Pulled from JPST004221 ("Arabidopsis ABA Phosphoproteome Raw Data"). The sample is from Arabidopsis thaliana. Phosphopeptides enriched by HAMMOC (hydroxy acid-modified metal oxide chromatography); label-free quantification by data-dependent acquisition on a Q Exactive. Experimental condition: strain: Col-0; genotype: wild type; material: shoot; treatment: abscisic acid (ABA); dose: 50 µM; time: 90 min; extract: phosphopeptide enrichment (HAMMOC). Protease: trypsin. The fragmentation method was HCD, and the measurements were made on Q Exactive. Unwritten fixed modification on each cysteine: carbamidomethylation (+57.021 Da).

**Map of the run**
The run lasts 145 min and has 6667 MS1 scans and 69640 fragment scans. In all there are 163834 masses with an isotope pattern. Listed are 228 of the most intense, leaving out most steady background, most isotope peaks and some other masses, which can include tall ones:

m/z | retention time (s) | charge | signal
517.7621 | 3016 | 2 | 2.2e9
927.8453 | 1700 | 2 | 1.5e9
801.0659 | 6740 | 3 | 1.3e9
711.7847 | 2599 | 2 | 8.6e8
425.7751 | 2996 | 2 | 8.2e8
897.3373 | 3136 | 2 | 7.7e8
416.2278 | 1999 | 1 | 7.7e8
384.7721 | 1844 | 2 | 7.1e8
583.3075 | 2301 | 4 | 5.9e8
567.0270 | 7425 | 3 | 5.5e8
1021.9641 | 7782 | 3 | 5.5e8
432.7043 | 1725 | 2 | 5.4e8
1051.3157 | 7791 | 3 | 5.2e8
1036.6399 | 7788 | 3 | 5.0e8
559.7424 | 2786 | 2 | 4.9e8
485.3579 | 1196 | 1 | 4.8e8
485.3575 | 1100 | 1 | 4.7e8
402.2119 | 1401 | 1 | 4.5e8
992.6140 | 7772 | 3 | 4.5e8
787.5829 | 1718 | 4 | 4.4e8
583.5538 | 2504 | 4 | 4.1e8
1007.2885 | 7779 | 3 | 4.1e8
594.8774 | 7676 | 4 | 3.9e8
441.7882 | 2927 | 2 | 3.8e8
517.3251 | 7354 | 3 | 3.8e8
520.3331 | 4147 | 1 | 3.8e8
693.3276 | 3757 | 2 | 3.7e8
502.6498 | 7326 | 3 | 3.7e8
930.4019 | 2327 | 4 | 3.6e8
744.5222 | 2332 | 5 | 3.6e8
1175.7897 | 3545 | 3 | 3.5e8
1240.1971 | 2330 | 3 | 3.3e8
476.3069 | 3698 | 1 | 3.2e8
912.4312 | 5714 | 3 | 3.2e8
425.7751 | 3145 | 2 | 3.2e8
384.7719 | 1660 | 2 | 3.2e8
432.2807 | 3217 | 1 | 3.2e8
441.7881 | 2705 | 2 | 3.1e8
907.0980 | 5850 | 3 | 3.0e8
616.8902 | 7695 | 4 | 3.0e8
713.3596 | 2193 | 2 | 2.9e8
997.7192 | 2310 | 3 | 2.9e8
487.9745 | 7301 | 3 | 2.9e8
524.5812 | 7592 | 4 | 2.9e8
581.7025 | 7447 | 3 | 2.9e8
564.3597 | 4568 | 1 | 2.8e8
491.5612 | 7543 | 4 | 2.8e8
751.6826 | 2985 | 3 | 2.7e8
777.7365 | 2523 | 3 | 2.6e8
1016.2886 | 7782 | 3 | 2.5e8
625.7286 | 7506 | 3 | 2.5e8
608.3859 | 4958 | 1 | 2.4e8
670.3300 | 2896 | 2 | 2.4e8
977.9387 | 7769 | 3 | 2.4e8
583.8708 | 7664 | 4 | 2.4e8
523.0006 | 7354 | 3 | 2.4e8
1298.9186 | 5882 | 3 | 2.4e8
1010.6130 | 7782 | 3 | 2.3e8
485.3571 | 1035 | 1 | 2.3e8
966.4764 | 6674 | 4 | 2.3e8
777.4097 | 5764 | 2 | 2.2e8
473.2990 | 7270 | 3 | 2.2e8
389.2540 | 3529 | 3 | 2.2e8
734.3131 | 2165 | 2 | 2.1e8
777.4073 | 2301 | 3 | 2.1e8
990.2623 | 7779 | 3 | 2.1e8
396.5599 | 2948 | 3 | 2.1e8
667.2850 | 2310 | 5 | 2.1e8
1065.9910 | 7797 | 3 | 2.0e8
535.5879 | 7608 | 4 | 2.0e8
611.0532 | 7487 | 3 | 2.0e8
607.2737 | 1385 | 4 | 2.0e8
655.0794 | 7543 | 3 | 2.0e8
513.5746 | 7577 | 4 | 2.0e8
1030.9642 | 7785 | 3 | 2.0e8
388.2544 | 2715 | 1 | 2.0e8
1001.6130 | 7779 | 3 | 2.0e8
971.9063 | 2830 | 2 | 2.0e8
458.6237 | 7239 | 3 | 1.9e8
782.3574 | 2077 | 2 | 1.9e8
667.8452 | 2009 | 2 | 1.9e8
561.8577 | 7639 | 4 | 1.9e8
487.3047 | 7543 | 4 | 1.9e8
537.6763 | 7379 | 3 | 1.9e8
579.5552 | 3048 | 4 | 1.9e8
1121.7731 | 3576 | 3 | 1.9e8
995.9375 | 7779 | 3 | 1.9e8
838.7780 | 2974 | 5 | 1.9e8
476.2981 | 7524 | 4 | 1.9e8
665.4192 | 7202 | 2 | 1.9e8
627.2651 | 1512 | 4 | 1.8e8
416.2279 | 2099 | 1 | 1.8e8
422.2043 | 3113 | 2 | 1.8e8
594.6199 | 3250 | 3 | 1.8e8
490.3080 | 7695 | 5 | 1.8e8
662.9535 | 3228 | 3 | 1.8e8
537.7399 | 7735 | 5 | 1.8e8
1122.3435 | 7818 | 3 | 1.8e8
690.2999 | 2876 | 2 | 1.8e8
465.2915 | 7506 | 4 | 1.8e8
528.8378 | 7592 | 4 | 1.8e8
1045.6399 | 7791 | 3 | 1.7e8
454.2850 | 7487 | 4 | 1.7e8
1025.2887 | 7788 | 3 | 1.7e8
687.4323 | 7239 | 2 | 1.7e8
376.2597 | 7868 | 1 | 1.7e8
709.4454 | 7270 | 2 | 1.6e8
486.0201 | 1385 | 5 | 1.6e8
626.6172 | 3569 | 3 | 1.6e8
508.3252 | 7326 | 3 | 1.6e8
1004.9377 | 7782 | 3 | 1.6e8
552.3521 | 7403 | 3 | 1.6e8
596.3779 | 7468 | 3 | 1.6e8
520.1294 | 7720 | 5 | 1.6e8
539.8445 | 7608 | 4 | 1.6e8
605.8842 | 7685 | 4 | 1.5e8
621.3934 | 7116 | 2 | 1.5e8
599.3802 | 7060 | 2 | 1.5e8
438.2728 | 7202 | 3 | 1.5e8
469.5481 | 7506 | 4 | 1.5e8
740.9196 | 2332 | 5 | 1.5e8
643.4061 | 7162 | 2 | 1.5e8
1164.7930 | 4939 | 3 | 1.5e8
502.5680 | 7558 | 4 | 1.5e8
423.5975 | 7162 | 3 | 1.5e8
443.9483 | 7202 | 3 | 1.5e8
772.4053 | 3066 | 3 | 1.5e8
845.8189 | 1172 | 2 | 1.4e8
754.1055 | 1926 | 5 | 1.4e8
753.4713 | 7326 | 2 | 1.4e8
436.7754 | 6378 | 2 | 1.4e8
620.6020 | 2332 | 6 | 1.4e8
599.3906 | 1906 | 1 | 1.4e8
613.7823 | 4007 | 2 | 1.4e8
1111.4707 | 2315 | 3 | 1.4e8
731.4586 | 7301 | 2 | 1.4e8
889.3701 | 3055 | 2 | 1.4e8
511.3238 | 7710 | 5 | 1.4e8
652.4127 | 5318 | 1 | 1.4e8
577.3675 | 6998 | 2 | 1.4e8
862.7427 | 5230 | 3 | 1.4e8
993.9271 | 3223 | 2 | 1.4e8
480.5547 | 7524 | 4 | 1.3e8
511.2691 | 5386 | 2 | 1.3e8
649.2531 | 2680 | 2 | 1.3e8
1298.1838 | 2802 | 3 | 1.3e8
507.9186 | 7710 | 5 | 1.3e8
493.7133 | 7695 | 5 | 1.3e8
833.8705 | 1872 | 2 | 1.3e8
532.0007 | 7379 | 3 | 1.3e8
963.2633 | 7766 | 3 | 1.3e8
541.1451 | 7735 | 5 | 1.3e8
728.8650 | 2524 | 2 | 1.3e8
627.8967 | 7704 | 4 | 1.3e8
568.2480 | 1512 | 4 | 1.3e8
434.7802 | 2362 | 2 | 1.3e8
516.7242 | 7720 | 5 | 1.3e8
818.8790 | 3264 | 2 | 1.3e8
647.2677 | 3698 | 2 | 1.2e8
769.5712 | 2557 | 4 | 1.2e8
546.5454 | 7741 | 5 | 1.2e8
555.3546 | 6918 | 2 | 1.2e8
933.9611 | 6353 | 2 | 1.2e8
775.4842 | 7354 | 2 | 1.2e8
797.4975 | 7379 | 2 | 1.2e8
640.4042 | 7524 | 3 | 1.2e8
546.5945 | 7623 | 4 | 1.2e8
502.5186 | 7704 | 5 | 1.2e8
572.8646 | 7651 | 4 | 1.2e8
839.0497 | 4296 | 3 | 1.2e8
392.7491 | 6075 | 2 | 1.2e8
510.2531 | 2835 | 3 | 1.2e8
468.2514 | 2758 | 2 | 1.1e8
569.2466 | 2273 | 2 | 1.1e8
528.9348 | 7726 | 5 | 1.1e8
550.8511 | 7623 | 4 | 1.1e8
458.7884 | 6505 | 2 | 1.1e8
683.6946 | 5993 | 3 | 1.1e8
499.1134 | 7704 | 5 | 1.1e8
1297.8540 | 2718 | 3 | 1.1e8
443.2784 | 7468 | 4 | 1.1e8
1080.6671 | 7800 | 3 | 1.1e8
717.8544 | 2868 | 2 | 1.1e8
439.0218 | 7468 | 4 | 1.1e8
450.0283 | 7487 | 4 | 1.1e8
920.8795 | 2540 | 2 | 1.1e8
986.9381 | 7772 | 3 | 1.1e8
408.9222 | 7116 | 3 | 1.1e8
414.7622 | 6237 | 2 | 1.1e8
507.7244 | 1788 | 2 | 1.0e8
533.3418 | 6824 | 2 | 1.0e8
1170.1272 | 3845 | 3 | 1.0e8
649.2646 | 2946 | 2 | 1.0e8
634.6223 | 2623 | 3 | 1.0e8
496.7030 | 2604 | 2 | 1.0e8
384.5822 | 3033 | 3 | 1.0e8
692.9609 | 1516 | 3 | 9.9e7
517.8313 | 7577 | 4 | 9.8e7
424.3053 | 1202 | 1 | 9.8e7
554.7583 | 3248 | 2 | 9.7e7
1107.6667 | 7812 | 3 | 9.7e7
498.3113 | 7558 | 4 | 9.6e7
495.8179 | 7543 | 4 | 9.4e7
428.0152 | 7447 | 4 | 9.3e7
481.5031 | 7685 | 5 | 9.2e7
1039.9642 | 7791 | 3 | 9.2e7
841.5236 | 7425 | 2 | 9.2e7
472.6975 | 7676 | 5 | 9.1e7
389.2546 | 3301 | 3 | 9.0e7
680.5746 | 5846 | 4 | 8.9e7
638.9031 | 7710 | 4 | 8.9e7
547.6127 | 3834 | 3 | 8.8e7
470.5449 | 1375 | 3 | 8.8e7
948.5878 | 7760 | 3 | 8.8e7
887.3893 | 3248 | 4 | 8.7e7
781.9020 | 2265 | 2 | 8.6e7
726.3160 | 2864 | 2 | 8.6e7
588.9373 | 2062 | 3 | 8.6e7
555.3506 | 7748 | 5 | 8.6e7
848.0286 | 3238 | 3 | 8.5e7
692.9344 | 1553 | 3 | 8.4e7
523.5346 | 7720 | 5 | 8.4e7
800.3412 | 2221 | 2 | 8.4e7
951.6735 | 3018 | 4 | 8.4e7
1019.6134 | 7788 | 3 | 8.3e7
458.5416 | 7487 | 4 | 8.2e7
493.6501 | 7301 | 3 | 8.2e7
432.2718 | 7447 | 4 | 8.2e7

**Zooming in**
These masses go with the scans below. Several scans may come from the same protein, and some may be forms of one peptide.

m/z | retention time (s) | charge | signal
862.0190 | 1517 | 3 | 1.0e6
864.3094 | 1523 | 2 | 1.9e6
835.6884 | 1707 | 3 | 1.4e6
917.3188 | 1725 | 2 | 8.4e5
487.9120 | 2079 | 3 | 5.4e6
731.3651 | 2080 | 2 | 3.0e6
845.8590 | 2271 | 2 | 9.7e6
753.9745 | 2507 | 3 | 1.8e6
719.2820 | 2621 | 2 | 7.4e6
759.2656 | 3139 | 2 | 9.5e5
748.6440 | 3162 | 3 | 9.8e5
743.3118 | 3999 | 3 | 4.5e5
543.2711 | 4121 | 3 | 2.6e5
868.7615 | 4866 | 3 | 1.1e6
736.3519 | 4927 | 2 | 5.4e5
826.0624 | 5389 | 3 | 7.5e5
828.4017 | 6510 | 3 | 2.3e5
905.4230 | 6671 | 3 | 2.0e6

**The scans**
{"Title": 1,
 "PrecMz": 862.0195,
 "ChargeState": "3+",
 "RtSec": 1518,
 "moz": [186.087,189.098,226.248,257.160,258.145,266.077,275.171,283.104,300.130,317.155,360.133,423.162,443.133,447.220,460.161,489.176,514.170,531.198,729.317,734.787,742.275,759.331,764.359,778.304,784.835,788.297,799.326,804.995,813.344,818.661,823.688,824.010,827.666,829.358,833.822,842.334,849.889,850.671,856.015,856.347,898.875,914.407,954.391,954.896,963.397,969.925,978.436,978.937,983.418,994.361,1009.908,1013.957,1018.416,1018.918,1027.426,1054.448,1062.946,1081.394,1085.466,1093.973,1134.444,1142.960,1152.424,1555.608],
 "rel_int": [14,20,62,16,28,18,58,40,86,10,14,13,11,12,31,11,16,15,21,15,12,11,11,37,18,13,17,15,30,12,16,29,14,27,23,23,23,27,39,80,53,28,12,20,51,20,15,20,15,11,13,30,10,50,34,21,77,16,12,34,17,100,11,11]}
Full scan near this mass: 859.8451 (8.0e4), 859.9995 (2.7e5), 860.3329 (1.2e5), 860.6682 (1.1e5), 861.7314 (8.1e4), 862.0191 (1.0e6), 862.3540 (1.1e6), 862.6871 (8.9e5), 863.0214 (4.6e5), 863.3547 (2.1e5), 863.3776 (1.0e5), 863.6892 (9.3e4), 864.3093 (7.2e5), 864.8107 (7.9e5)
Annotation:
y2 +QK	275.171
y4 +GD	447.220
y6 +S[Phospho]Q	742.275
y8 +HD	994.361
y9 +S	1081.394
y10 +A	1152.424
y13++ +STQ	734.787
y14 +S	1555.608
y14++	778.304
y15++ +Q	842.334
y16++ +L	898.875
y17++ +E	963.397
y18++ +Q	1027.426
y19++ +A	1062.946
y20++ +C	1142.960
y21+++ +Q	804.995
b3 +NGQ	300.130
b4 +C	460.161
b5 +A	531.198
b7 +QE	788.297
y2-H2O	257.160
y2-NH3	258.145
y7-H3PO4	759.331
y8-NH3++	489.176
y9-H3PO4	983.418
y10-H3PO4	1054.448
y14-H3PO4++	729.317
y15-NH3++	833.822
y16-H3PO4++	849.889
y17-H3PO4++	914.407
y17-H2O++	954.391
y18-H3PO4++	978.436
y18-H2O++	1018.416
y18-NH3++	1018.918
y19-H3PO4++	1013.957
y20-H3PO4++	1093.973
b3-NH3	283.104
b4-NH3	443.133
b5-NH3	514.170
precursor-H3PO4+++	829.358
precursor-H2O+++	856.015
precursor-NH3+++	856.347
int. GQ	186.087
int. QCA	360.133
y17-H2O++ M+1	954.896
y18-H3PO4++ M+1	978.937
Interpretation: NGQCAQELQSSTQASHDS[Phospho]QGDQK
Est. probability: 99%
Protein: hypothetical protein (At3g61700, A0A7G2EVM9)

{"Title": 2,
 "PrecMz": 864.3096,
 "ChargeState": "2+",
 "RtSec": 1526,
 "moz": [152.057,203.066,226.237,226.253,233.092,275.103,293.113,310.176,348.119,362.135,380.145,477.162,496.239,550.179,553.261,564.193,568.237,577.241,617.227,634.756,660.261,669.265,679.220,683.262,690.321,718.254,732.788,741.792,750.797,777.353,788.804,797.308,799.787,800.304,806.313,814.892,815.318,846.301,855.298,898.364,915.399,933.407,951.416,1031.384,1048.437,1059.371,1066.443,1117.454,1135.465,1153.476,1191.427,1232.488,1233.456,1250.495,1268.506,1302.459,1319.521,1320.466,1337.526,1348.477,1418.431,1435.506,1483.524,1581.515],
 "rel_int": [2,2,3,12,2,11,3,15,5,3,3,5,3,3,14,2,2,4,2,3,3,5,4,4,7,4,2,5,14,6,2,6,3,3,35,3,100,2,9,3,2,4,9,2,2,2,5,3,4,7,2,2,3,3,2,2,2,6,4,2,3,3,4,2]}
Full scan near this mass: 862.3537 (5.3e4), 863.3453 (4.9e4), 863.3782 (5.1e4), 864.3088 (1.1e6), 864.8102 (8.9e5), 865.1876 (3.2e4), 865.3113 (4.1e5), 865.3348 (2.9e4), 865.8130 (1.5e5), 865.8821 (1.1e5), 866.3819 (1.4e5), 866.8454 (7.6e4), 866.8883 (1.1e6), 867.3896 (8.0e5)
Annotation:
y2 +YK	310.176
y4 +GE	496.239
y5 +G	553.261
y6 +H	690.321
y7 +S	777.353
y9 +SS	951.416
y10 +D	1066.443
y11 +S	1153.476
y11++	577.241
y12 +D	1268.506
y12++	634.756
y13 +S[Phospho]	1435.506
y13++	718.254
y14++ +Y	799.787
b2 +[Acetyl]-SY	293.113
b13	1418.431
b14 +Y	1581.515
y9-H2O	933.407
y10-H2O	1048.437
y11-H2O	1135.465
y11-H2O++	568.237
y12-H2O	1250.495
y13-H3PO4	1337.526
y13-H3PO4++	669.265
y14-H3PO4++	750.797
b2-H2O	275.103
b3-H3PO4	362.135
b4-H3PO4	477.162
b5-H3PO4	564.193
b6-H3PO4	679.220
b12-H3PO4	1191.427
b13-H3PO4	1320.466
b14-H3PO4	1483.524
precursor-H3PO4++	815.318
precursor-H2O++	855.298
int. DS	203.066
Interpretation: [Acetyl]-SYS[Phospho]DSDSSSHGGEYK
Est. probability: 65%
Alternative assignments: [Acetyl]-SYSDS[Phospho]DSSSHGGEYK [35%]
The site of the modification is ambiguous.
Protein: SNARE-interacting protein KEULE (KEU, Q9C5X3)

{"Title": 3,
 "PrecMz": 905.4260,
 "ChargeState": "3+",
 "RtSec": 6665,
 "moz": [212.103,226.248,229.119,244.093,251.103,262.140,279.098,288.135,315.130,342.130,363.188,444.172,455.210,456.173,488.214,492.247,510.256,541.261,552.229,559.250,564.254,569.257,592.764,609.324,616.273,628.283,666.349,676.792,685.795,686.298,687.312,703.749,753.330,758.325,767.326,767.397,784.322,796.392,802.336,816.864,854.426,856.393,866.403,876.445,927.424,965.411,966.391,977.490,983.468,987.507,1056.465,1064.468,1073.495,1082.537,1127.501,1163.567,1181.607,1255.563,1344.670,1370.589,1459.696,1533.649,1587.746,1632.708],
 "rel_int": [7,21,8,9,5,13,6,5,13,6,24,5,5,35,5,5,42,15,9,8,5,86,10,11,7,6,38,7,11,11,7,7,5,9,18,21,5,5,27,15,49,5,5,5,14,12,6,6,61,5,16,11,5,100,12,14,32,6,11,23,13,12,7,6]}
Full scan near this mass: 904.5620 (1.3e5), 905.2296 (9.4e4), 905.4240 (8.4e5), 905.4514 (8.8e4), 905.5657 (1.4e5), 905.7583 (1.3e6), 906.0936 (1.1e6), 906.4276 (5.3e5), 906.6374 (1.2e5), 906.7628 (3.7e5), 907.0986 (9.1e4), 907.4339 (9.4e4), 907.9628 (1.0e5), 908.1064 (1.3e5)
Annotation:
y11	1370.589
y11++	685.795
y12 +Y	1533.649
y12++	767.326
y13 +V	1632.708
y13++	816.864
b10	1082.537
b11 +V	1181.607
b12 +Y	1344.670
y11-H2O++	676.792
y12-H2O++	758.325
b11-H2O	1163.567
y11++ M+1	686.298
Interpretation: AQKAGY[Phospho]KAAIVYNDGY[Phospho]DELLVPR
Est. probability: 55%
Protein: hypothetical protein (AT9943_LOCUS2981, A0A7G2DXX9), if the peptide is right

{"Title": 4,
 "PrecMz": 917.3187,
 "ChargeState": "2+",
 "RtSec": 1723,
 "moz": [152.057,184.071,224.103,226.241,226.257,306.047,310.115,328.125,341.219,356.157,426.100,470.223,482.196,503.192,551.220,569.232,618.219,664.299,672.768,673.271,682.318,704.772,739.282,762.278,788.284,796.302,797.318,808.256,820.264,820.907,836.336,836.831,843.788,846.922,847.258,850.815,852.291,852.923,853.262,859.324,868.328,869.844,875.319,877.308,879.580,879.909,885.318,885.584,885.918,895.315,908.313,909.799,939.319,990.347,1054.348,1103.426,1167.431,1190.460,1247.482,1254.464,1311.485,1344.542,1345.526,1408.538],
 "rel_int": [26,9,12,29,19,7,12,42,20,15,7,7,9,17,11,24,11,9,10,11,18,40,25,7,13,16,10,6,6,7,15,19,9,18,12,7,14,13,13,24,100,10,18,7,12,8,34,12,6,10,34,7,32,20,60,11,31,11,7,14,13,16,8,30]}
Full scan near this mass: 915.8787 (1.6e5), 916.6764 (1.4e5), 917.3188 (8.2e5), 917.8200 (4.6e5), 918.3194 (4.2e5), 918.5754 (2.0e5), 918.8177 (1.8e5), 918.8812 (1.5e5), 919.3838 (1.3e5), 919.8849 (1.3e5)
Annotation:
y3 +HAE	356.157
y4 +M[Oxidation]	503.192
y5 +D	618.219
y7 +SM[Oxidation]	852.291
y8 +S	939.319
y9 +D	1054.348
y10 +I	1167.431
y11 +S	1254.464
y12 +G	1311.485
y13 +P	1408.538
y13++	704.772
b4	426.100
b9	895.315
b16++	843.788
y7-CH4SO	788.284
y8-CH4SO	875.319
y9-CH4SO	990.347
y10-CH4SO	1103.426
y11-CH4SO	1190.460
y12-CH4SO	1247.482
y13-CH4SO	1344.542
y14-H3PO4++	739.282
y15-H3PO4++	796.302
b4-H3PO4	328.125
b6-H3PO4	482.196
b7-H3PO4	569.232
b8-H3PO4	682.318
b8-H2O	762.278
b9-H2O	877.308
precursor-H3PO4++	868.328
precursor-CH4SO++	885.318
precursor-H2O++	908.313
int. PGSID	470.223
Interpretation: GSNS[Phospho]PGSIDSSM[Oxidation]DM[Oxidation]HAE
Est. probability: 95%
Protein: hypothetical protein (AT9943_LOCUS15144, A0A7G2F196)

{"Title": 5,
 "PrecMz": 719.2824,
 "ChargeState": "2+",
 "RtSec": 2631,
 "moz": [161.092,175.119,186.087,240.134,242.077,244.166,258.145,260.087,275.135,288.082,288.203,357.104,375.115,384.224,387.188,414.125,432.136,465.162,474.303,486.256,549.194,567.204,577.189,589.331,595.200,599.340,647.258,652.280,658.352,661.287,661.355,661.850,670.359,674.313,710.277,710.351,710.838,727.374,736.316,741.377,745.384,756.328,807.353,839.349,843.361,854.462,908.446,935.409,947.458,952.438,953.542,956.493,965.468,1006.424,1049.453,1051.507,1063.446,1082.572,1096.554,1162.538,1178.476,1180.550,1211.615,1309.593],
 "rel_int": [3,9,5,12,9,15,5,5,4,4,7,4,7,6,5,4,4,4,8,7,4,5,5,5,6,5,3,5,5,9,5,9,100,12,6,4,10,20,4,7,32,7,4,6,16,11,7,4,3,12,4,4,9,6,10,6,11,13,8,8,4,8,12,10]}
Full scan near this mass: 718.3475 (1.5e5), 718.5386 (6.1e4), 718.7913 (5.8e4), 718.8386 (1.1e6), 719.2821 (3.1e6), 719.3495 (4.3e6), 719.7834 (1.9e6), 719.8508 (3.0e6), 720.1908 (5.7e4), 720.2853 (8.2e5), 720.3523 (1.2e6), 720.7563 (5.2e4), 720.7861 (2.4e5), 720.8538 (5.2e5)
Annotation:
y1 +R	175.119
y2 +L	288.203
y4 +SV	474.303
y5 +D	589.331
y6 +S[Phospho]	756.328
y7 +S	843.361
y8 +Y	1006.424
y9 +G	1063.446
y10 +D	1178.476
y11++ +D	647.258
b3 +GSD	260.087
b4 +D	375.115
b5 +G	432.136
b6 +Y	595.200
y6-H3PO4	658.352
y7-H3PO4	745.384
y8-H3PO4	908.446
y9-H3PO4	965.468
b3-H2O	242.077
b4-H2O	357.104
b5-H2O	414.125
b6-H2O	577.189
a6	567.204
precursor-H2O++	710.277
int. DDG	288.082
Interpretation: GSDDGYSS[Phospho]DSVLR
Est. probability: 98%
Protein: SNARE-interacting protein KEULE (KEU, Q9C5X3)

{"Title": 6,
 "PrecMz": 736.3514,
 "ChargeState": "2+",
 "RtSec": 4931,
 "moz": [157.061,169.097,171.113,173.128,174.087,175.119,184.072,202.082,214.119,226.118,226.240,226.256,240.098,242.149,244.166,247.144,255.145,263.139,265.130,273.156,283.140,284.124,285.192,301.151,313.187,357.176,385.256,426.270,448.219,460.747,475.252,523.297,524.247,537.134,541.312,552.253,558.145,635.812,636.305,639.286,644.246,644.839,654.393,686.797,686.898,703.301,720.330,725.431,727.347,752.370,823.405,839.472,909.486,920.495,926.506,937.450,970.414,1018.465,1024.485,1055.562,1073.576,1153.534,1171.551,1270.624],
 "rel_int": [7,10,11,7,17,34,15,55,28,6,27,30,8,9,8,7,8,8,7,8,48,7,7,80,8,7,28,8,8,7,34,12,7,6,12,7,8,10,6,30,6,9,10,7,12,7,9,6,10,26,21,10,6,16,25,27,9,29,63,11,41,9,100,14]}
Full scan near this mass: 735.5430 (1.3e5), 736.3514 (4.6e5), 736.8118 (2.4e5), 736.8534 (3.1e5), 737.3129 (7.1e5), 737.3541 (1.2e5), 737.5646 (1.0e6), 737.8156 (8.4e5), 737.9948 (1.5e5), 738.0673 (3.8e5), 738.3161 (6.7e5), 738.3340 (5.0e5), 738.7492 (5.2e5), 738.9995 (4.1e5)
Annotation:
y1 +R	175.119
y3 +PI	385.256
y4 +S[Phospho]	552.253
y5 +S	639.286
y6 +L	752.370
y7 +A	823.405
y8 +N	937.450
y9 +S	1024.485
y10 +F	1171.551
y11 +V	1270.624
y11++	635.812
b2 +NS	202.082
b3 +V	301.151
b4 +F	448.219
b7 +SNA	720.330
y5-H3PO4	541.312
y6-H3PO4	654.393
y7-H3PO4	725.431
y8-H3PO4	839.472
y9-H3PO4	926.506
y10-H3PO4	1073.576
y10-H2O	1153.534
b2-H2O	184.072
b3-H2O	283.140
b3-NH3	284.124
b7-NH3	703.301
a2	174.087
a3	273.156
precursor-H2O++	727.347
int. VF	247.144
Interpretation: NSVFSNALSS[Phospho]PIR
Est. probability: 98%
Protein: hypothetical protein (AT9943_LOCUS15144, A0A7G2F196)

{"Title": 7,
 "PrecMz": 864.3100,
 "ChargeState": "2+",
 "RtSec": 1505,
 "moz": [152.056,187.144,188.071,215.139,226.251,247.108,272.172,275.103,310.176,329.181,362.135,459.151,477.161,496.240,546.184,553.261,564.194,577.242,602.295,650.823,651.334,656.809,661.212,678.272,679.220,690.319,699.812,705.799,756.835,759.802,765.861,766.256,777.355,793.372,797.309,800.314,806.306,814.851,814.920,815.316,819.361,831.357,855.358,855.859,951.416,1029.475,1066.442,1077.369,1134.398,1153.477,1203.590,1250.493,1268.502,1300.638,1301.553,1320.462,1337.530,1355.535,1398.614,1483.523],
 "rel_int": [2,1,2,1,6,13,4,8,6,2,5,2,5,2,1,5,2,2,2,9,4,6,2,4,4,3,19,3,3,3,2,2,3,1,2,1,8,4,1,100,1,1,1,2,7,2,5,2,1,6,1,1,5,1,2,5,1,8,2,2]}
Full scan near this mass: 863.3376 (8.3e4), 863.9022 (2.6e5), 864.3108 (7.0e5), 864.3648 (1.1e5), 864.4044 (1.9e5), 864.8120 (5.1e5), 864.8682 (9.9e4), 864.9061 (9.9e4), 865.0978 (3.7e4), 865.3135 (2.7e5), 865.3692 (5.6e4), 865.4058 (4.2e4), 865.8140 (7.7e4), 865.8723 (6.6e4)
Annotation:
y2 +YK	310.176
y4 +GE	496.240
y5 +G	553.261
y6 +H	690.319
y7 +S	777.355
y9 +SS	951.416
y10 +D	1066.442
y11 +S	1153.477
y11++	577.242
y12 +D	1268.502
y13 +S	1355.535
y13++	678.272
y14++ +Y	759.802
y12-H2O	1250.493
y13-H2O	1337.530
b2-H3PO4	275.103
b3-H3PO4	362.135
b4-H3PO4	477.161
b5-H3PO4	564.194
b6-H3PO4	679.220
b7-H3PO4	766.256
b10-H3PO4	1077.369
b11-H3PO4	1134.398
b13-H3PO4	1320.462
b14-H3PO4	1483.523
precursor-H3PO4++	815.316
Interpretation: [Acetyl]-S[Phospho]YSDSDSSSHGGEYK
Est. probability: 99%
Protein: SNARE-interacting protein KEULE (KEU, Q9C5X3)

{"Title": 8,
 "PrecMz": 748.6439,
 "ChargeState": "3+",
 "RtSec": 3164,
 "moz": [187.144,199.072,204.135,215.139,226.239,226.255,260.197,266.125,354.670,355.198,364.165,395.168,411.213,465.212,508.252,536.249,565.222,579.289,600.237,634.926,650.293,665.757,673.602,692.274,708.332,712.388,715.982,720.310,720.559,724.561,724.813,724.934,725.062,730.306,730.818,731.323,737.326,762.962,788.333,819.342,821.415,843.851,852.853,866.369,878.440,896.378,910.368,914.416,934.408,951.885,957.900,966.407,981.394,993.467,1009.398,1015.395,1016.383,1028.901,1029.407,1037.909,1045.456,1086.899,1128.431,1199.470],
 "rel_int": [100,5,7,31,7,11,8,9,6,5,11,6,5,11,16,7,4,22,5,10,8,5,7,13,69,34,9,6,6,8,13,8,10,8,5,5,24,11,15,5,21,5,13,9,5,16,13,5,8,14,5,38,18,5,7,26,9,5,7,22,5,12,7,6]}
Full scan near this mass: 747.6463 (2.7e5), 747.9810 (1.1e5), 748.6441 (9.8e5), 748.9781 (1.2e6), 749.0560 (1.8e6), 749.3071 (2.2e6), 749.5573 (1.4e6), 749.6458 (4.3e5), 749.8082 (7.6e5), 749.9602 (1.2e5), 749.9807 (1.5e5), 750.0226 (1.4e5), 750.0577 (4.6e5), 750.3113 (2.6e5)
Annotation:
y2 +GK	204.135
y3 +C	364.165
y4 +T	465.212
y5 +A	536.249
y6 +N	650.293
y7 +S	737.326
y8 +E	866.369
y9 +D	981.394
y10 +M[Oxidation]	1128.431
y11 +A	1199.470
y11++	600.237
y12++ +M	665.757
y15++ +HGI	819.342
y17++ +PG	896.378
y19++ +AS[Phospho]	1015.395
b2 +TI	215.139
b9	914.416
b10 +M	1045.456
y19-H3PO4++	966.407
b4-H3PO4	355.198
a2	187.144
precursor-H3PO4+++	715.982
Interpretation: TIAS[Phospho]PGHGIMAM[Oxidation]DESNATCGK
Est. probability: 99%
Protein: Fructose-bisphosphate aldolase 1, chloroplastic (FBA1, Q9SJU4)

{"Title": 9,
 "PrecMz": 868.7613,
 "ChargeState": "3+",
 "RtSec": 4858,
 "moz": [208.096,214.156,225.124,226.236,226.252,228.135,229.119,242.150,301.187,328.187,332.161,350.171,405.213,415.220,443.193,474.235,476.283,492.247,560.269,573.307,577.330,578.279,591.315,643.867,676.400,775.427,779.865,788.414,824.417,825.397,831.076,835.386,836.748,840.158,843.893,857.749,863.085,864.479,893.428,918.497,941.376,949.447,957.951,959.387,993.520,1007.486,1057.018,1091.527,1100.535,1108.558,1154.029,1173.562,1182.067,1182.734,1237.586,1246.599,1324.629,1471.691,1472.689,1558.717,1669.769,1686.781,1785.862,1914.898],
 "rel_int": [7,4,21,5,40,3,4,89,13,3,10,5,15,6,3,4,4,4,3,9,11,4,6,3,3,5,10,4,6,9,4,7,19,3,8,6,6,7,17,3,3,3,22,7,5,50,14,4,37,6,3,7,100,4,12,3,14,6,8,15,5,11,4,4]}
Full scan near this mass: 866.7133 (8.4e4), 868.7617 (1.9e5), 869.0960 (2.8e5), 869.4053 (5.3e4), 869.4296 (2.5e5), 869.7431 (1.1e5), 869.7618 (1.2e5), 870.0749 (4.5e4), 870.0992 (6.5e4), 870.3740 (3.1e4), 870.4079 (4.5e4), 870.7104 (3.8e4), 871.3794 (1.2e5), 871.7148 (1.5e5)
Annotation:
y4	476.283
y5 +T	577.330
y6 +V	676.400
y8 +ST	864.479
y9 +E	993.520
y10 +D	1108.558
y11 +E	1237.586
y12 +S	1324.629
y13 +F	1471.691
y14 +S	1558.717
y14++	779.865
y15 +Q	1686.781
y15++	843.893
y16 +V	1785.862
y16++	893.428
y17 +E	1914.898
y17++	957.951
y18++ +V	1007.486
y19++ +V	1057.018
y20++ +S	1100.535
y21++ +Y	1182.067
b2 +LQ	242.150
b3 +Y	405.213
b4 +S	492.247
b5 +V	591.315
b8 +VEV	918.497
y10-NH3	1091.527
y15-NH3	1669.769
y15-NH3++	835.386
y21-NH3++	1173.562
b2-NH3	225.124
b4-H2O	474.235
b5-H2O	573.307
a2	214.156
precursor-NH3+++	863.085
int. VQ	228.135
int. VE	229.119
int. VVE	328.187
int. YSV-H2O	332.161
int. YSV	350.171
int. SVVE	415.220
y13 M+1	1472.689
Interpretation: LQYSVVEVQSFSEDESTVTSNKK
Est. probability: 99%
Protein: Isoleucine--tRNA ligase, chloroplastic/mitochondrial (OVA2, Q8RXK8)

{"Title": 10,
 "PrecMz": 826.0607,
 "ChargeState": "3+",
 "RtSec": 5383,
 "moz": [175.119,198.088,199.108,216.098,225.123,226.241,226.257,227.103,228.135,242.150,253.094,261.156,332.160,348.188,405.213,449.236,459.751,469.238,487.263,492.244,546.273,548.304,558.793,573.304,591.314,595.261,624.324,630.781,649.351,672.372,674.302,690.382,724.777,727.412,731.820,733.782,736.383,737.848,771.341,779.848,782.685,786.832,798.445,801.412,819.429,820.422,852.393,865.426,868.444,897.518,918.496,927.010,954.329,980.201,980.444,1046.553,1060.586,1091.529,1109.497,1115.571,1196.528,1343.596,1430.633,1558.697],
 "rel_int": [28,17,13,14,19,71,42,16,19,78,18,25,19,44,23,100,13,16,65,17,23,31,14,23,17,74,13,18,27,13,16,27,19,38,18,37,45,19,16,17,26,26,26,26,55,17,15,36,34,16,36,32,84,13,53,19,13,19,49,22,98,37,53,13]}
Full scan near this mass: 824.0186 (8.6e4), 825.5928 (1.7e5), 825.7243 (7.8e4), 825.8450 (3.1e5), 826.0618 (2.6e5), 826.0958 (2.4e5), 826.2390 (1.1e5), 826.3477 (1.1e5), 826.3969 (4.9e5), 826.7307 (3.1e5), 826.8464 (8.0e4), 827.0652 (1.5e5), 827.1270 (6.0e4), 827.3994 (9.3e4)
Relative to scan 9, this peptide measures about 128.10 Da lighter. The peaks in common include scan 9's b2, b3, b4, b5 and b8. Shifted by that mass: scan 9's y4 to 348.188 (y3 here), y5 to 449.236 (y4 here), y6 to 548.304 (y5 here), y8 to 736.383 (y7 here), y9 to 865.426 (y8 here).
Annotation:
y2 +NK	261.156
y3 +S	348.188
y4 +T	449.236
y4++	225.123
y5 +V	548.304
y6 +T	649.351
y7 +S	736.383
y8 +E	865.426
y10 +ED	1109.497
y11 +S	1196.528
y12 +F	1343.596
y13 +S	1430.633
y14 +Q	1558.697
y14++	779.848
b2 +LQ	242.150
b3 +Y	405.213
b4 +S	492.244
b5 +V	591.314
b6 +V	690.382
b7 +E	819.429
b8 +V	918.496
b9 +Q	1046.553
y14-NH3++	771.341
b5-H2O	573.304
b6-H2O	672.372
b7-H2O	801.412
b10-H2O	1115.571
int. QS-H2O	198.088
int. QS	216.098
int. VQ	228.135
Interpretation: LQYSVVEVQSFSEDESTVTSNK
Est. probability: 99%
Protein: Isoleucine--tRNA ligase, chloroplastic/mitochondrial (OVA2, Q8RXK8)

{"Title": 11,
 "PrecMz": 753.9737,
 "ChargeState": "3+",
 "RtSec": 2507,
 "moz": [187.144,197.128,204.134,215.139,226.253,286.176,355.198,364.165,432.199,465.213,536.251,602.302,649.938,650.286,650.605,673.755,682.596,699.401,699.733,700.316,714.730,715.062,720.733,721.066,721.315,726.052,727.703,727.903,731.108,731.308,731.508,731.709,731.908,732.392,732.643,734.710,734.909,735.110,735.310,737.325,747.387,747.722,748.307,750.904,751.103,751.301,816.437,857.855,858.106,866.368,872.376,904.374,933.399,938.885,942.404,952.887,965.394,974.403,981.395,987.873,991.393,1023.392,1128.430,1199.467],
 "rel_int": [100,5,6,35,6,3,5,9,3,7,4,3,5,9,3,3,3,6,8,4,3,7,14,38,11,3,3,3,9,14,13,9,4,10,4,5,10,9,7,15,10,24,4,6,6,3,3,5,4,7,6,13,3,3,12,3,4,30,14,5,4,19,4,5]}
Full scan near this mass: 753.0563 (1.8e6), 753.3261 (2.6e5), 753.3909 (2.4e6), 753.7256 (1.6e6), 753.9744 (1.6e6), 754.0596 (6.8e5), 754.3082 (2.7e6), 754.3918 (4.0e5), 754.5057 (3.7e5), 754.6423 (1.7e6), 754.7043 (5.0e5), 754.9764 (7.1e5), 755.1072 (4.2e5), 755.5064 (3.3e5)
Compared with scan 8, the neutral mass is about 15.99 Da heavier. The peaks in common include that scan's y3, y4, y5, y7, y8, y9, y10 and y11. Shifted by that mass, divided by the ion's charge: scan 8's y12++ to 673.755, y17++ to 904.374, y19++ to 1023.392.
Annotation:
y2 +GK	204.134
y3 +C	364.165
y4 +T	465.213
y5 +A	536.251
y7 +SN	737.325
y8 +E	866.368
y9 +D	981.395
y10 +M[Oxidation]	1128.430
y11 +A	1199.467
y12++ +M[Oxidation]	673.755
y17++	904.374
y18++ +S[Phospho]	987.873
y19++ +A	1023.392
y19+++	682.596
b2 +TI	215.139
b3 +A	286.176
y17-CH4SO++	872.376
y18-H3PO4++	938.885
y19-H3PO4++	974.403
y19-CH4SO++	991.393
b2-H2O	197.128
b4-H3PO4	355.198
b9-H3PO4	816.437
a2	187.144
precursor-H3PO4+++	721.315
precursor-CH4SO+++	732.643
Interpretation: TIAS[Phospho]PGHGIM[Oxidation]AM[Oxidation]DESNATCGK
Est. probability: 99%
Protein: Fructose-bisphosphate aldolase 1, chloroplastic (FBA1, Q9SJU4)

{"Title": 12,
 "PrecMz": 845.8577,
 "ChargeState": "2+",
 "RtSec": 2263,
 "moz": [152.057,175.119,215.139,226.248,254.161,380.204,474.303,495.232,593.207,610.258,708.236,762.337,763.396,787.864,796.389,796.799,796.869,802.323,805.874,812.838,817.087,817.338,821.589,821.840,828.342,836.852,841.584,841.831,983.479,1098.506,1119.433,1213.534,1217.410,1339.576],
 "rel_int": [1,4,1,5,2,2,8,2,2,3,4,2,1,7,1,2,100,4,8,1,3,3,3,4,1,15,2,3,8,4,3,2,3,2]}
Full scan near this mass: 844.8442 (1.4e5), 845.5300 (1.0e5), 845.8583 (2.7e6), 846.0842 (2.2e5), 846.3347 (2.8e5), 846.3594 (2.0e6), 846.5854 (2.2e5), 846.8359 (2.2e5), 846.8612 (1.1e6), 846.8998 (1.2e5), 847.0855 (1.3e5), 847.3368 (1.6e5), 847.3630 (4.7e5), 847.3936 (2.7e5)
Annotation:
y1 +R	175.119
y4 +SVL	474.303
y7 +SSD	763.396
y9 +GY	983.479
y10 +D	1098.506
y11 +D	1213.534
b2 +PR	254.161
b5 +GS[Phospho]D	593.207
b6 +D	708.236
b11	1217.410
y13-H3PO4	1339.576
b4-H3PO4	380.204
b5-H3PO4	495.232
b6-H3PO4	610.258
b11-H3PO4	1119.433
precursor-H3PO4++	796.869
precursor-H2O++	836.852
Interpretation: PRGS[Phospho]DDGYSSDSVLR
Est. probability: 99%
Protein: SNARE-interacting protein KEULE (KEU, Q9C5X3)

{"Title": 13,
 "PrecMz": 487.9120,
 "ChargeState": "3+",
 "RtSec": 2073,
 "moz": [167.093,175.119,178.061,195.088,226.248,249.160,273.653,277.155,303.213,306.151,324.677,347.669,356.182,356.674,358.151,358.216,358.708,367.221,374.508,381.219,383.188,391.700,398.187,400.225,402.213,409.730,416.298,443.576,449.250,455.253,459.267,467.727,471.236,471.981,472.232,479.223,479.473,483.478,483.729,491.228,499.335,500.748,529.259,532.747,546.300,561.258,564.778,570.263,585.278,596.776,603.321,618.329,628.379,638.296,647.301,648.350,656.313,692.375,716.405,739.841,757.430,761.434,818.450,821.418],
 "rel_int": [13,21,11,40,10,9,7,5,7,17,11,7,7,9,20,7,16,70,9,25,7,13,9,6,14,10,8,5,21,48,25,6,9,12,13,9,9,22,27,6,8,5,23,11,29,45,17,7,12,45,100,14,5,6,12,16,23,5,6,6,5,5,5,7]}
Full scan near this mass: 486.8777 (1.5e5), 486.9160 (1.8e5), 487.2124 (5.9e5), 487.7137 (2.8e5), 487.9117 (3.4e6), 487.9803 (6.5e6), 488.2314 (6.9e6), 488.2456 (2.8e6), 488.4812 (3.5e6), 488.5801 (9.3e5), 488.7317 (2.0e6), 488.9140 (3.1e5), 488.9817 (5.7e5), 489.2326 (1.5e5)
Annotation:
y1 +R	175.119
y4 +GNL	459.267
y5 +S	546.300
y5++	273.653
y6 +G	603.321
y7 +L	716.405
y7++	358.708
y8-H3PO4++	400.225
y12-H3PO4++	618.329
b6-H3PO4	648.350
b6-H3PO4++	324.677
b7-H3PO4	761.434
b7-H3PO4++	381.219
b8-H3PO4	818.450
b8-H3PO4++	409.730
precursor-H3PO4+++	455.253
Interpretation: KHIDAT[Phospho]LGSGNLR
Est. probability: 99%
Protein: MOB kinase activator-like 1A (MOB1A, Q9FHI1) (or a close relative)

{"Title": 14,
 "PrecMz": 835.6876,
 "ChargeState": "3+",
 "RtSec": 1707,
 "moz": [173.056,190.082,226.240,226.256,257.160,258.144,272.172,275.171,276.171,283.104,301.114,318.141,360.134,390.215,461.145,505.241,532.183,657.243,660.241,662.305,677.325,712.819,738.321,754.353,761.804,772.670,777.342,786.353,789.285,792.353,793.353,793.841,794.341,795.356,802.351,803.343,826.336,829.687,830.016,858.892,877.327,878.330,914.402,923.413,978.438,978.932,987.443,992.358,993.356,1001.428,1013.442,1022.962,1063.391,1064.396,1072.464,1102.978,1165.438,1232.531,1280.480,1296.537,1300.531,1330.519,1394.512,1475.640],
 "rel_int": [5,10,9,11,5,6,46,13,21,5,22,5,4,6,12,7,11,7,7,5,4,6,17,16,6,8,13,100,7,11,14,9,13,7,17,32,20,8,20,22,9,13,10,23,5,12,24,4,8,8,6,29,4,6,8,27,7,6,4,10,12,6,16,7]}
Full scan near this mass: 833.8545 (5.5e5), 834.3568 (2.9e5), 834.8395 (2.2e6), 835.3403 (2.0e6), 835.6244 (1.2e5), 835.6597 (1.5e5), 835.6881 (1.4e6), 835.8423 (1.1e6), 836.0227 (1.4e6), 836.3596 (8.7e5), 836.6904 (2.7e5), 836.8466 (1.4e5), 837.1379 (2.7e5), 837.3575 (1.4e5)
Annotation:
y2 +QK	275.171
y6	662.305
y7 +D	777.342
y8 +H	914.402
y9 +S	1001.428
y10 +A	1072.464
y14	1475.640
y14++	738.321
y15++ +Q	802.351
y16++ +L	858.892
y17++ +E	923.413
y18++ +Q	987.443
y19++ +A	1022.962
y20++ +C	1102.978
b2 +N[Deamidated]G	173.056
b3 +Q	301.114
b4 +C	461.145
b5 +A	532.183
b6 +Q	660.241
b7 +E	789.285
y2-H2O	257.160
y2-NH3	258.144
y15-H2O++	793.353
y15-NH3++	793.841
y18-H2O++	978.438
y18-NH3++	978.932
b3-H2O	283.104
precursor-H2O+++	829.687
precursor-NH3+++	830.016
int. QCA	360.134
y15-NH3++ M+1	794.341
Interpretation: N[Deamidated]GQCAQELQSSTQASHDSQGDQK
Est. probability: 98%
Protein: hypothetical protein (At3g61700, A0A7G2EVM9)

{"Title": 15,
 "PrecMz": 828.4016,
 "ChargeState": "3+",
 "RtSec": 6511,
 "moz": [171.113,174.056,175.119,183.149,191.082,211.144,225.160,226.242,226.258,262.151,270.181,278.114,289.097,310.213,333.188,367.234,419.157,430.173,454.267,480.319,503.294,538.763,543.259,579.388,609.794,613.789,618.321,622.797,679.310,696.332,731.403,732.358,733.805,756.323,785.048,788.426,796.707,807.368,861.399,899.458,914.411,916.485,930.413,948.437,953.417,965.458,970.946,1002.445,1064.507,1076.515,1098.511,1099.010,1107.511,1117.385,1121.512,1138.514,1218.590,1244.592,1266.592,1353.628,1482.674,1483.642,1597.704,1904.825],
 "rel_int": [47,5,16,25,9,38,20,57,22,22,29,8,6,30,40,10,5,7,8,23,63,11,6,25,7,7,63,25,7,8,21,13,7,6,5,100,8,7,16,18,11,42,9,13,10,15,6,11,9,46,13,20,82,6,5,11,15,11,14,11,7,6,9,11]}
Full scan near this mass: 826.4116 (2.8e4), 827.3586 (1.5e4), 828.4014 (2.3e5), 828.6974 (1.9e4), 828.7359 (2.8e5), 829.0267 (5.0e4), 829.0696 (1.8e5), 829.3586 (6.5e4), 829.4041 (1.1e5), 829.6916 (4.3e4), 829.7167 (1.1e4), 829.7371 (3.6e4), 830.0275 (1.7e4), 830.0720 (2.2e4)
Annotation:
y1 +R	175.119
y2 +S	262.151
y3 +A	333.188
y5 +GL	503.294
y6 +D	618.321
y7 +L	731.403
y8 +G	788.426
y9 +Q	916.485
y10 +C	1076.515
y10++	538.763
y11 +W[Trp->Kynurenin]	1266.592
y12 +S	1353.628
y13 +E	1482.674
y14 +D	1597.704
y17 +GSY	1904.825
y18++ +V	1002.445
y20++ +PL	1107.511
b2 +GL	171.113
b3 +V	270.181
b4 +P	367.234
b5 +L	480.319
b6 +V	579.388
y9-NH3	899.458
y20-H2O++	1098.511
y20-NH3++	1099.010
int. PL-CO	183.149
int. PL	211.144
int. SW[Trp->Kynurenin]	278.114
int. CQ	289.097
int. LVP	310.213
int. PLVGS	454.267
Interpretation: GLVPLVGSYDESW[Trp->Kynurenin]CQGLDGLASR
Est. probability: 90%
Protein: Fructose-bisphosphate aldolase 1, chloroplastic (FBA1, Q9SJU4)

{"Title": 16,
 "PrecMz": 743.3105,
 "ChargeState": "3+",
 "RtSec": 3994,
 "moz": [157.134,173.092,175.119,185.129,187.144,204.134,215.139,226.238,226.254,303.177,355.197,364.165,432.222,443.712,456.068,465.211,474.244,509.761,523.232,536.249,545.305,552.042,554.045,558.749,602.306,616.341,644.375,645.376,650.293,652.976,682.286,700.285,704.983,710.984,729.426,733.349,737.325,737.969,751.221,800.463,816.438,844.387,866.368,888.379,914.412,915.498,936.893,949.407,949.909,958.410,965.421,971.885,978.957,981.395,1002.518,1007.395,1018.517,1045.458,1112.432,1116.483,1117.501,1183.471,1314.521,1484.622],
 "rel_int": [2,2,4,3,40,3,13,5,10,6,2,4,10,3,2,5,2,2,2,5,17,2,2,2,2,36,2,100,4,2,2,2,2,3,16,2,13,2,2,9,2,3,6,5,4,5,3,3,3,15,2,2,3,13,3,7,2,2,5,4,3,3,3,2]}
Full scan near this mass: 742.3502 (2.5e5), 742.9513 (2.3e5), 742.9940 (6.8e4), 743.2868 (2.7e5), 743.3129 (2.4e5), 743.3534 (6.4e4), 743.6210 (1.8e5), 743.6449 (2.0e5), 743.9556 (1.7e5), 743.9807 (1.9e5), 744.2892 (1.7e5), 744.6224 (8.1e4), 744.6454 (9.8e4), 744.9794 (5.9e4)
Against scan 8, this peptide measures about 16.00 Da lighter. Shared peaks include that scan's y2, y3, y4, y5, y6, y7, y8 and y9. Shifted by that mass, divided by the ion's charge: that scan's y10 to 1112.432, y11 to 1183.471, y17++ to 888.379, y19++ to 1007.395.
Annotation:
y2 +GK	204.134
y3 +C	364.165
y4 +T	465.211
y5 +A	536.249
y6 +N	650.293
y7 +S	737.325
y8 +E	866.368
y9 +D	981.395
y10 +M	1112.432
y11 +A	1183.471
y12 +M	1314.521
y14 +GI	1484.622
y17++ +PGH	888.379
y18++ +S[Phospho]	971.885
y19++ +A	1007.395
b2 +TI	215.139
b9	914.412
b10 +M	1045.458
b10++	523.232
b11 +A	1116.483
b11++	558.749
y19-H3PO4++	958.410
b4-H3PO4	355.197
b9-H3PO4	816.438
b10-H3PO4++	474.244
b11-H3PO4	1018.517
b11-H3PO4++	509.761
a2	187.144
Interpretation: TIAS[Phospho]PGHGIMAMDESNATCGK
Est. probability: 99%
Protein: Fructose-bisphosphate aldolase 1, chloroplastic (FBA1, Q9SJU4)

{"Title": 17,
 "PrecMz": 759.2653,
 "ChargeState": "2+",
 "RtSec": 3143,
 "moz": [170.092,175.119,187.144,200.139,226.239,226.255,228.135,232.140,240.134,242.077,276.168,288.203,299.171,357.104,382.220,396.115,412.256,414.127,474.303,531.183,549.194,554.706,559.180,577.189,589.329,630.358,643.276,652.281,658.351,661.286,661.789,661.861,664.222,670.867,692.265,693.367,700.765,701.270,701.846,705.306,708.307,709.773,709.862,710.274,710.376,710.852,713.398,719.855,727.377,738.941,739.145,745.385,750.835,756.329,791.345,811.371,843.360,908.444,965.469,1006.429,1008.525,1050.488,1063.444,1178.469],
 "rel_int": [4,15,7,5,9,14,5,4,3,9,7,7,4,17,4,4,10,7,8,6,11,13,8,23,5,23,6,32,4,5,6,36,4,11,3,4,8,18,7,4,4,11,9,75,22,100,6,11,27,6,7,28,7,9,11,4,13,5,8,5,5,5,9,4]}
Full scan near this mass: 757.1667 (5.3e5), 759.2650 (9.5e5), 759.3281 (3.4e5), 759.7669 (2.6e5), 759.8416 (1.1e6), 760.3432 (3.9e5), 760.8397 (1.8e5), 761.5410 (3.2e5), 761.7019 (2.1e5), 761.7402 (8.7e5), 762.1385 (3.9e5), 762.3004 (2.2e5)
Relative to scan 5, the neutral mass is about 79.97 Da heavier. The peaks in common include scan 5's y2, y4, y5, y6, y7, y8, y9 and y10.
Annotation:
y1 +R	175.119
y2 +L	288.203
y4 +SV	474.303
y5 +D	589.329
y6 +S[Phospho]	756.329
y7 +S	843.360
y8 +Y	1006.429
y9 +G	1063.444
y10 +D	1178.469
y6-H3PO4	658.351
y7-H3PO4	745.385
y8-H3PO4	908.444
y9-H3PO4	965.469
b3-H3PO4	242.077
b4-H3PO4	357.104
b5-H3PO4	414.127
b6-H3PO4	577.189
b7-H3PO4	664.222
precursor-H3PO4++	710.274
Interpretation: GS[Phospho]DDGYSS[Phospho]DSVLR
Est. probability: 98%
Protein: SNARE-interacting protein KEULE (KEU, Q9C5X3)

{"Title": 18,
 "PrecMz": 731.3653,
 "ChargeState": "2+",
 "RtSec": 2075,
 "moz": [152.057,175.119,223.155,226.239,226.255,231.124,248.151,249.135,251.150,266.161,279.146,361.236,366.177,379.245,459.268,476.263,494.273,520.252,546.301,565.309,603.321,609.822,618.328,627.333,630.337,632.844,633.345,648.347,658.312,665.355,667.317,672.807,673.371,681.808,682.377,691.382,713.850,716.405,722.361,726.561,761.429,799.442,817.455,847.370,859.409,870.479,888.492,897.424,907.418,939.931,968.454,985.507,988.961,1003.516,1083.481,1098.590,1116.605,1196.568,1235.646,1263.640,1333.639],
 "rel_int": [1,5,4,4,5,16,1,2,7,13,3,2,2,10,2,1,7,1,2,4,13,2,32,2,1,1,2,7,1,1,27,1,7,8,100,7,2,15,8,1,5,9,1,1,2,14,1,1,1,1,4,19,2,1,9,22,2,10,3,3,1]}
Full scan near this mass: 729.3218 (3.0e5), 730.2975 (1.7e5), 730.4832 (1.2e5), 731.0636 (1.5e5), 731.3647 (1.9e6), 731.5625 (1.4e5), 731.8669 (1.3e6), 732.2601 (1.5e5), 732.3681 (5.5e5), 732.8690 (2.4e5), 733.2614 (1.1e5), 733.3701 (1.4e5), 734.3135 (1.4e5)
Same neutral mass as scan 13, at another charge and at about the same time. Shared peaks include that scan's y1, y4, y5, y6 and y7.
Annotation:
y1 +R	175.119
y4 +GNL	459.268
y5 +S	546.301
y6 +G	603.321
y7 +L	716.405
y8 +T[Phospho]	897.424
y9 +A	968.454
y10 +D	1083.481
y11 +I	1196.568
y12 +H	1333.639
y12++	667.317
b2 +KH	266.161
b3 +I	379.245
b4 +D	494.273
b5 +A	565.309
b7 +T[Phospho]L	859.409
y8-H3PO4	799.442
y9-H3PO4	870.479
y10-H3PO4	985.507
y11-H3PO4	1098.590
y12-H3PO4	1235.646
y12-H3PO4++	618.328
y12-H2O++	658.312
b2-H2O	248.151
b2-NH3	249.135
b3-H2O	361.236
b4-H2O	476.263
b6-H3PO4	648.347
b7-H3PO4	761.429
precursor-H3PO4++	682.377
precursor-H2O++	722.361
int. HI-CO	223.155
int. HI	251.150
int. HID	366.177
Interpretation: KHIDAT[Phospho]LGSGNLR
Est. probability: 99%
Protein: MOB kinase activator-like 1A (MOB1A, Q9FHI1) (or a close relative)

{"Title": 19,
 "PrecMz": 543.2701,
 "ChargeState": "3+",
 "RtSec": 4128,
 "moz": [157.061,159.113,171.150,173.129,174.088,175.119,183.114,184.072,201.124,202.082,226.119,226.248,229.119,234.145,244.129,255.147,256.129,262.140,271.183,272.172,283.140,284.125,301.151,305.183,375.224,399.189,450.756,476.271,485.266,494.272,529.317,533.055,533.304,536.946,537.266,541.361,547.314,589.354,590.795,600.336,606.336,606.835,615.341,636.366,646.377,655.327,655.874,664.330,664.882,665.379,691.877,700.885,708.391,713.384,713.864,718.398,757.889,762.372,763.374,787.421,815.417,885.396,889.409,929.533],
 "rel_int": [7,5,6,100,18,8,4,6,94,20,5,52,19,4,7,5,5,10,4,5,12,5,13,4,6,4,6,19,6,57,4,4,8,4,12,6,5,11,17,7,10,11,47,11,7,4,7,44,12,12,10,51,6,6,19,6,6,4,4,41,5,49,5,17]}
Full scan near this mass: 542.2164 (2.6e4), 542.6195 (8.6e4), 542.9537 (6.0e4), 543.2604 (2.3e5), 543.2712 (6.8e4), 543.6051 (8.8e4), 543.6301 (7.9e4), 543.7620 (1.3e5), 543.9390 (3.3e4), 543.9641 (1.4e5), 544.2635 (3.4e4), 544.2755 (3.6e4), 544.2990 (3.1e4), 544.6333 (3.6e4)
Relative to scan 6, the neutral mass is about 156.10 Da heavier. Recurring here: scan 6's b2, b3 and y1. Moved by the same mass, divided by the ion's charge: that scan's y3 to 541.361 (y4 here), y11++ to 713.864 (y12++ here).
Annotation:
y1 +R	175.119
y4 +PIR	541.361
y4++	271.183
y10++	590.795
y11++ +F	664.330
y12++ +V	713.864
b2 +NS	202.082
b3 +V	301.151
y11-H3PO4++	615.341
y11-H2O++	655.327
y12-H3PO4++	664.882
y13-H3PO4++	708.391
b2-H2O	184.072
b3-H2O	283.140
b3-NH3	284.125
a2	174.088
precursor-H2O+++	537.266
y12-H3PO4++ M+1	665.379
Interpretation: NSVFSNALSS[Phospho]PIRR
Est. probability: 70%
Alternative assignments: NSVFSNALS[Phospho]SPIRR [15%]
The site of the modification is ambiguous.
Protein: hypothetical protein (AT9943_LOCUS15144, A0A7G2F196)

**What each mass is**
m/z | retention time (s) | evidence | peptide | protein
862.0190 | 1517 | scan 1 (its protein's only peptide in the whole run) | NGQCAQELQSSTQASHDS[Phospho]QGDQK | hypothetical protein (A0A7G2EVM9) (rests on one peptide)
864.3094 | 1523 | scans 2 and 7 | [Acetyl]-S[Phospho]YSDSDSSSHGGEYK | KEU
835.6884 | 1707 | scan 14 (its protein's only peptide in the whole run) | N[Deamidated]GQCAQELQSSTQASHDSQGDQK | hypothetical protein (A0A7G2EVM9) (rests on one peptide)
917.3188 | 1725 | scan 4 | GSNS[Phospho]PGSIDSSM[Oxidation]DM[Oxidation]HAE | hypothetical protein (A0A7G2F196)
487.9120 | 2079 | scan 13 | KHIDAT[Phospho]LGSGNLR | MOB1A (or a close relative)
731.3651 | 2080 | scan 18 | KHIDAT[Phospho]LGSGNLR | MOB1A (or a close relative)
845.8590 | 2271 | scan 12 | PRGS[Phospho]DDGYSSDSVLR | KEU
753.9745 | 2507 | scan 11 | TIAS[Phospho]PGHGIM[Oxidation]AM[Oxidation]DESNATCGK | FBA1
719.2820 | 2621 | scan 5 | GSDDGYSS[Phospho]DSVLR | KEU
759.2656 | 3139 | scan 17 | GS[Phospho]DDGYSS[Phospho]DSVLR | KEU
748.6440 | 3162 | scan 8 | TIAS[Phospho]PGHGIMAM[Oxidation]DESNATCGK | FBA1
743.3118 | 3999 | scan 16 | TIAS[Phospho]PGHGIMAMDESNATCGK | FBA1
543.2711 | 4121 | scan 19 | NSVFSNALSS[Phospho]PIRR (site uncertain) | hypothetical protein (A0A7G2F196)
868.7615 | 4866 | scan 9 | LQYSVVEVQSFSEDESTVTSNKK | OVA2
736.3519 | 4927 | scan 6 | NSVFSNALSS[Phospho]PIR | hypothetical protein (A0A7G2F196)
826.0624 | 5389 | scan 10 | LQYSVVEVQSFSEDESTVTSNK | OVA2
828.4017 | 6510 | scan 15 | GLVPLVGSYDESW[Trp->Kynurenin]CQGLDGLASR | FBA1
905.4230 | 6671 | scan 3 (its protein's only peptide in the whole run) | AQKAGY[Phospho]KAAIVYNDGY[Phospho]DELLVPR (uncertain) | hypothetical protein (A0A7G2DXX9), if the peptide is right (rests on one peptide)

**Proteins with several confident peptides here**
- Scans 2, 5, 7, 12 and 17: 3 peptides of SNARE-interacting protein KEULE (KEU, Q9C5X3). These scans cover residues 2-16 and 579-593 of its 666 residues.
- Scans 4, 6 and 19: 3 peptides of hypothetical protein (AT9943_LOCUS15144, A0A7G2F196). These scans cover residues 136-149 and 175-191 of its 191 residues.
- Scans 8, 11, 15 and 16: 2 peptides of Fructose-bisphosphate aldolase 1, chloroplastic (FBA1, Q9SJU4). These scans cover residues 62-82 and 151-173 of its 399 residues.
- Scans 9 and 10: 2 peptides of Isoleucine--tRNA ligase, chloroplastic/mitochondrial (OVA2, Q8RXK8). These scans cover residues 355-377 of its 1093 residues.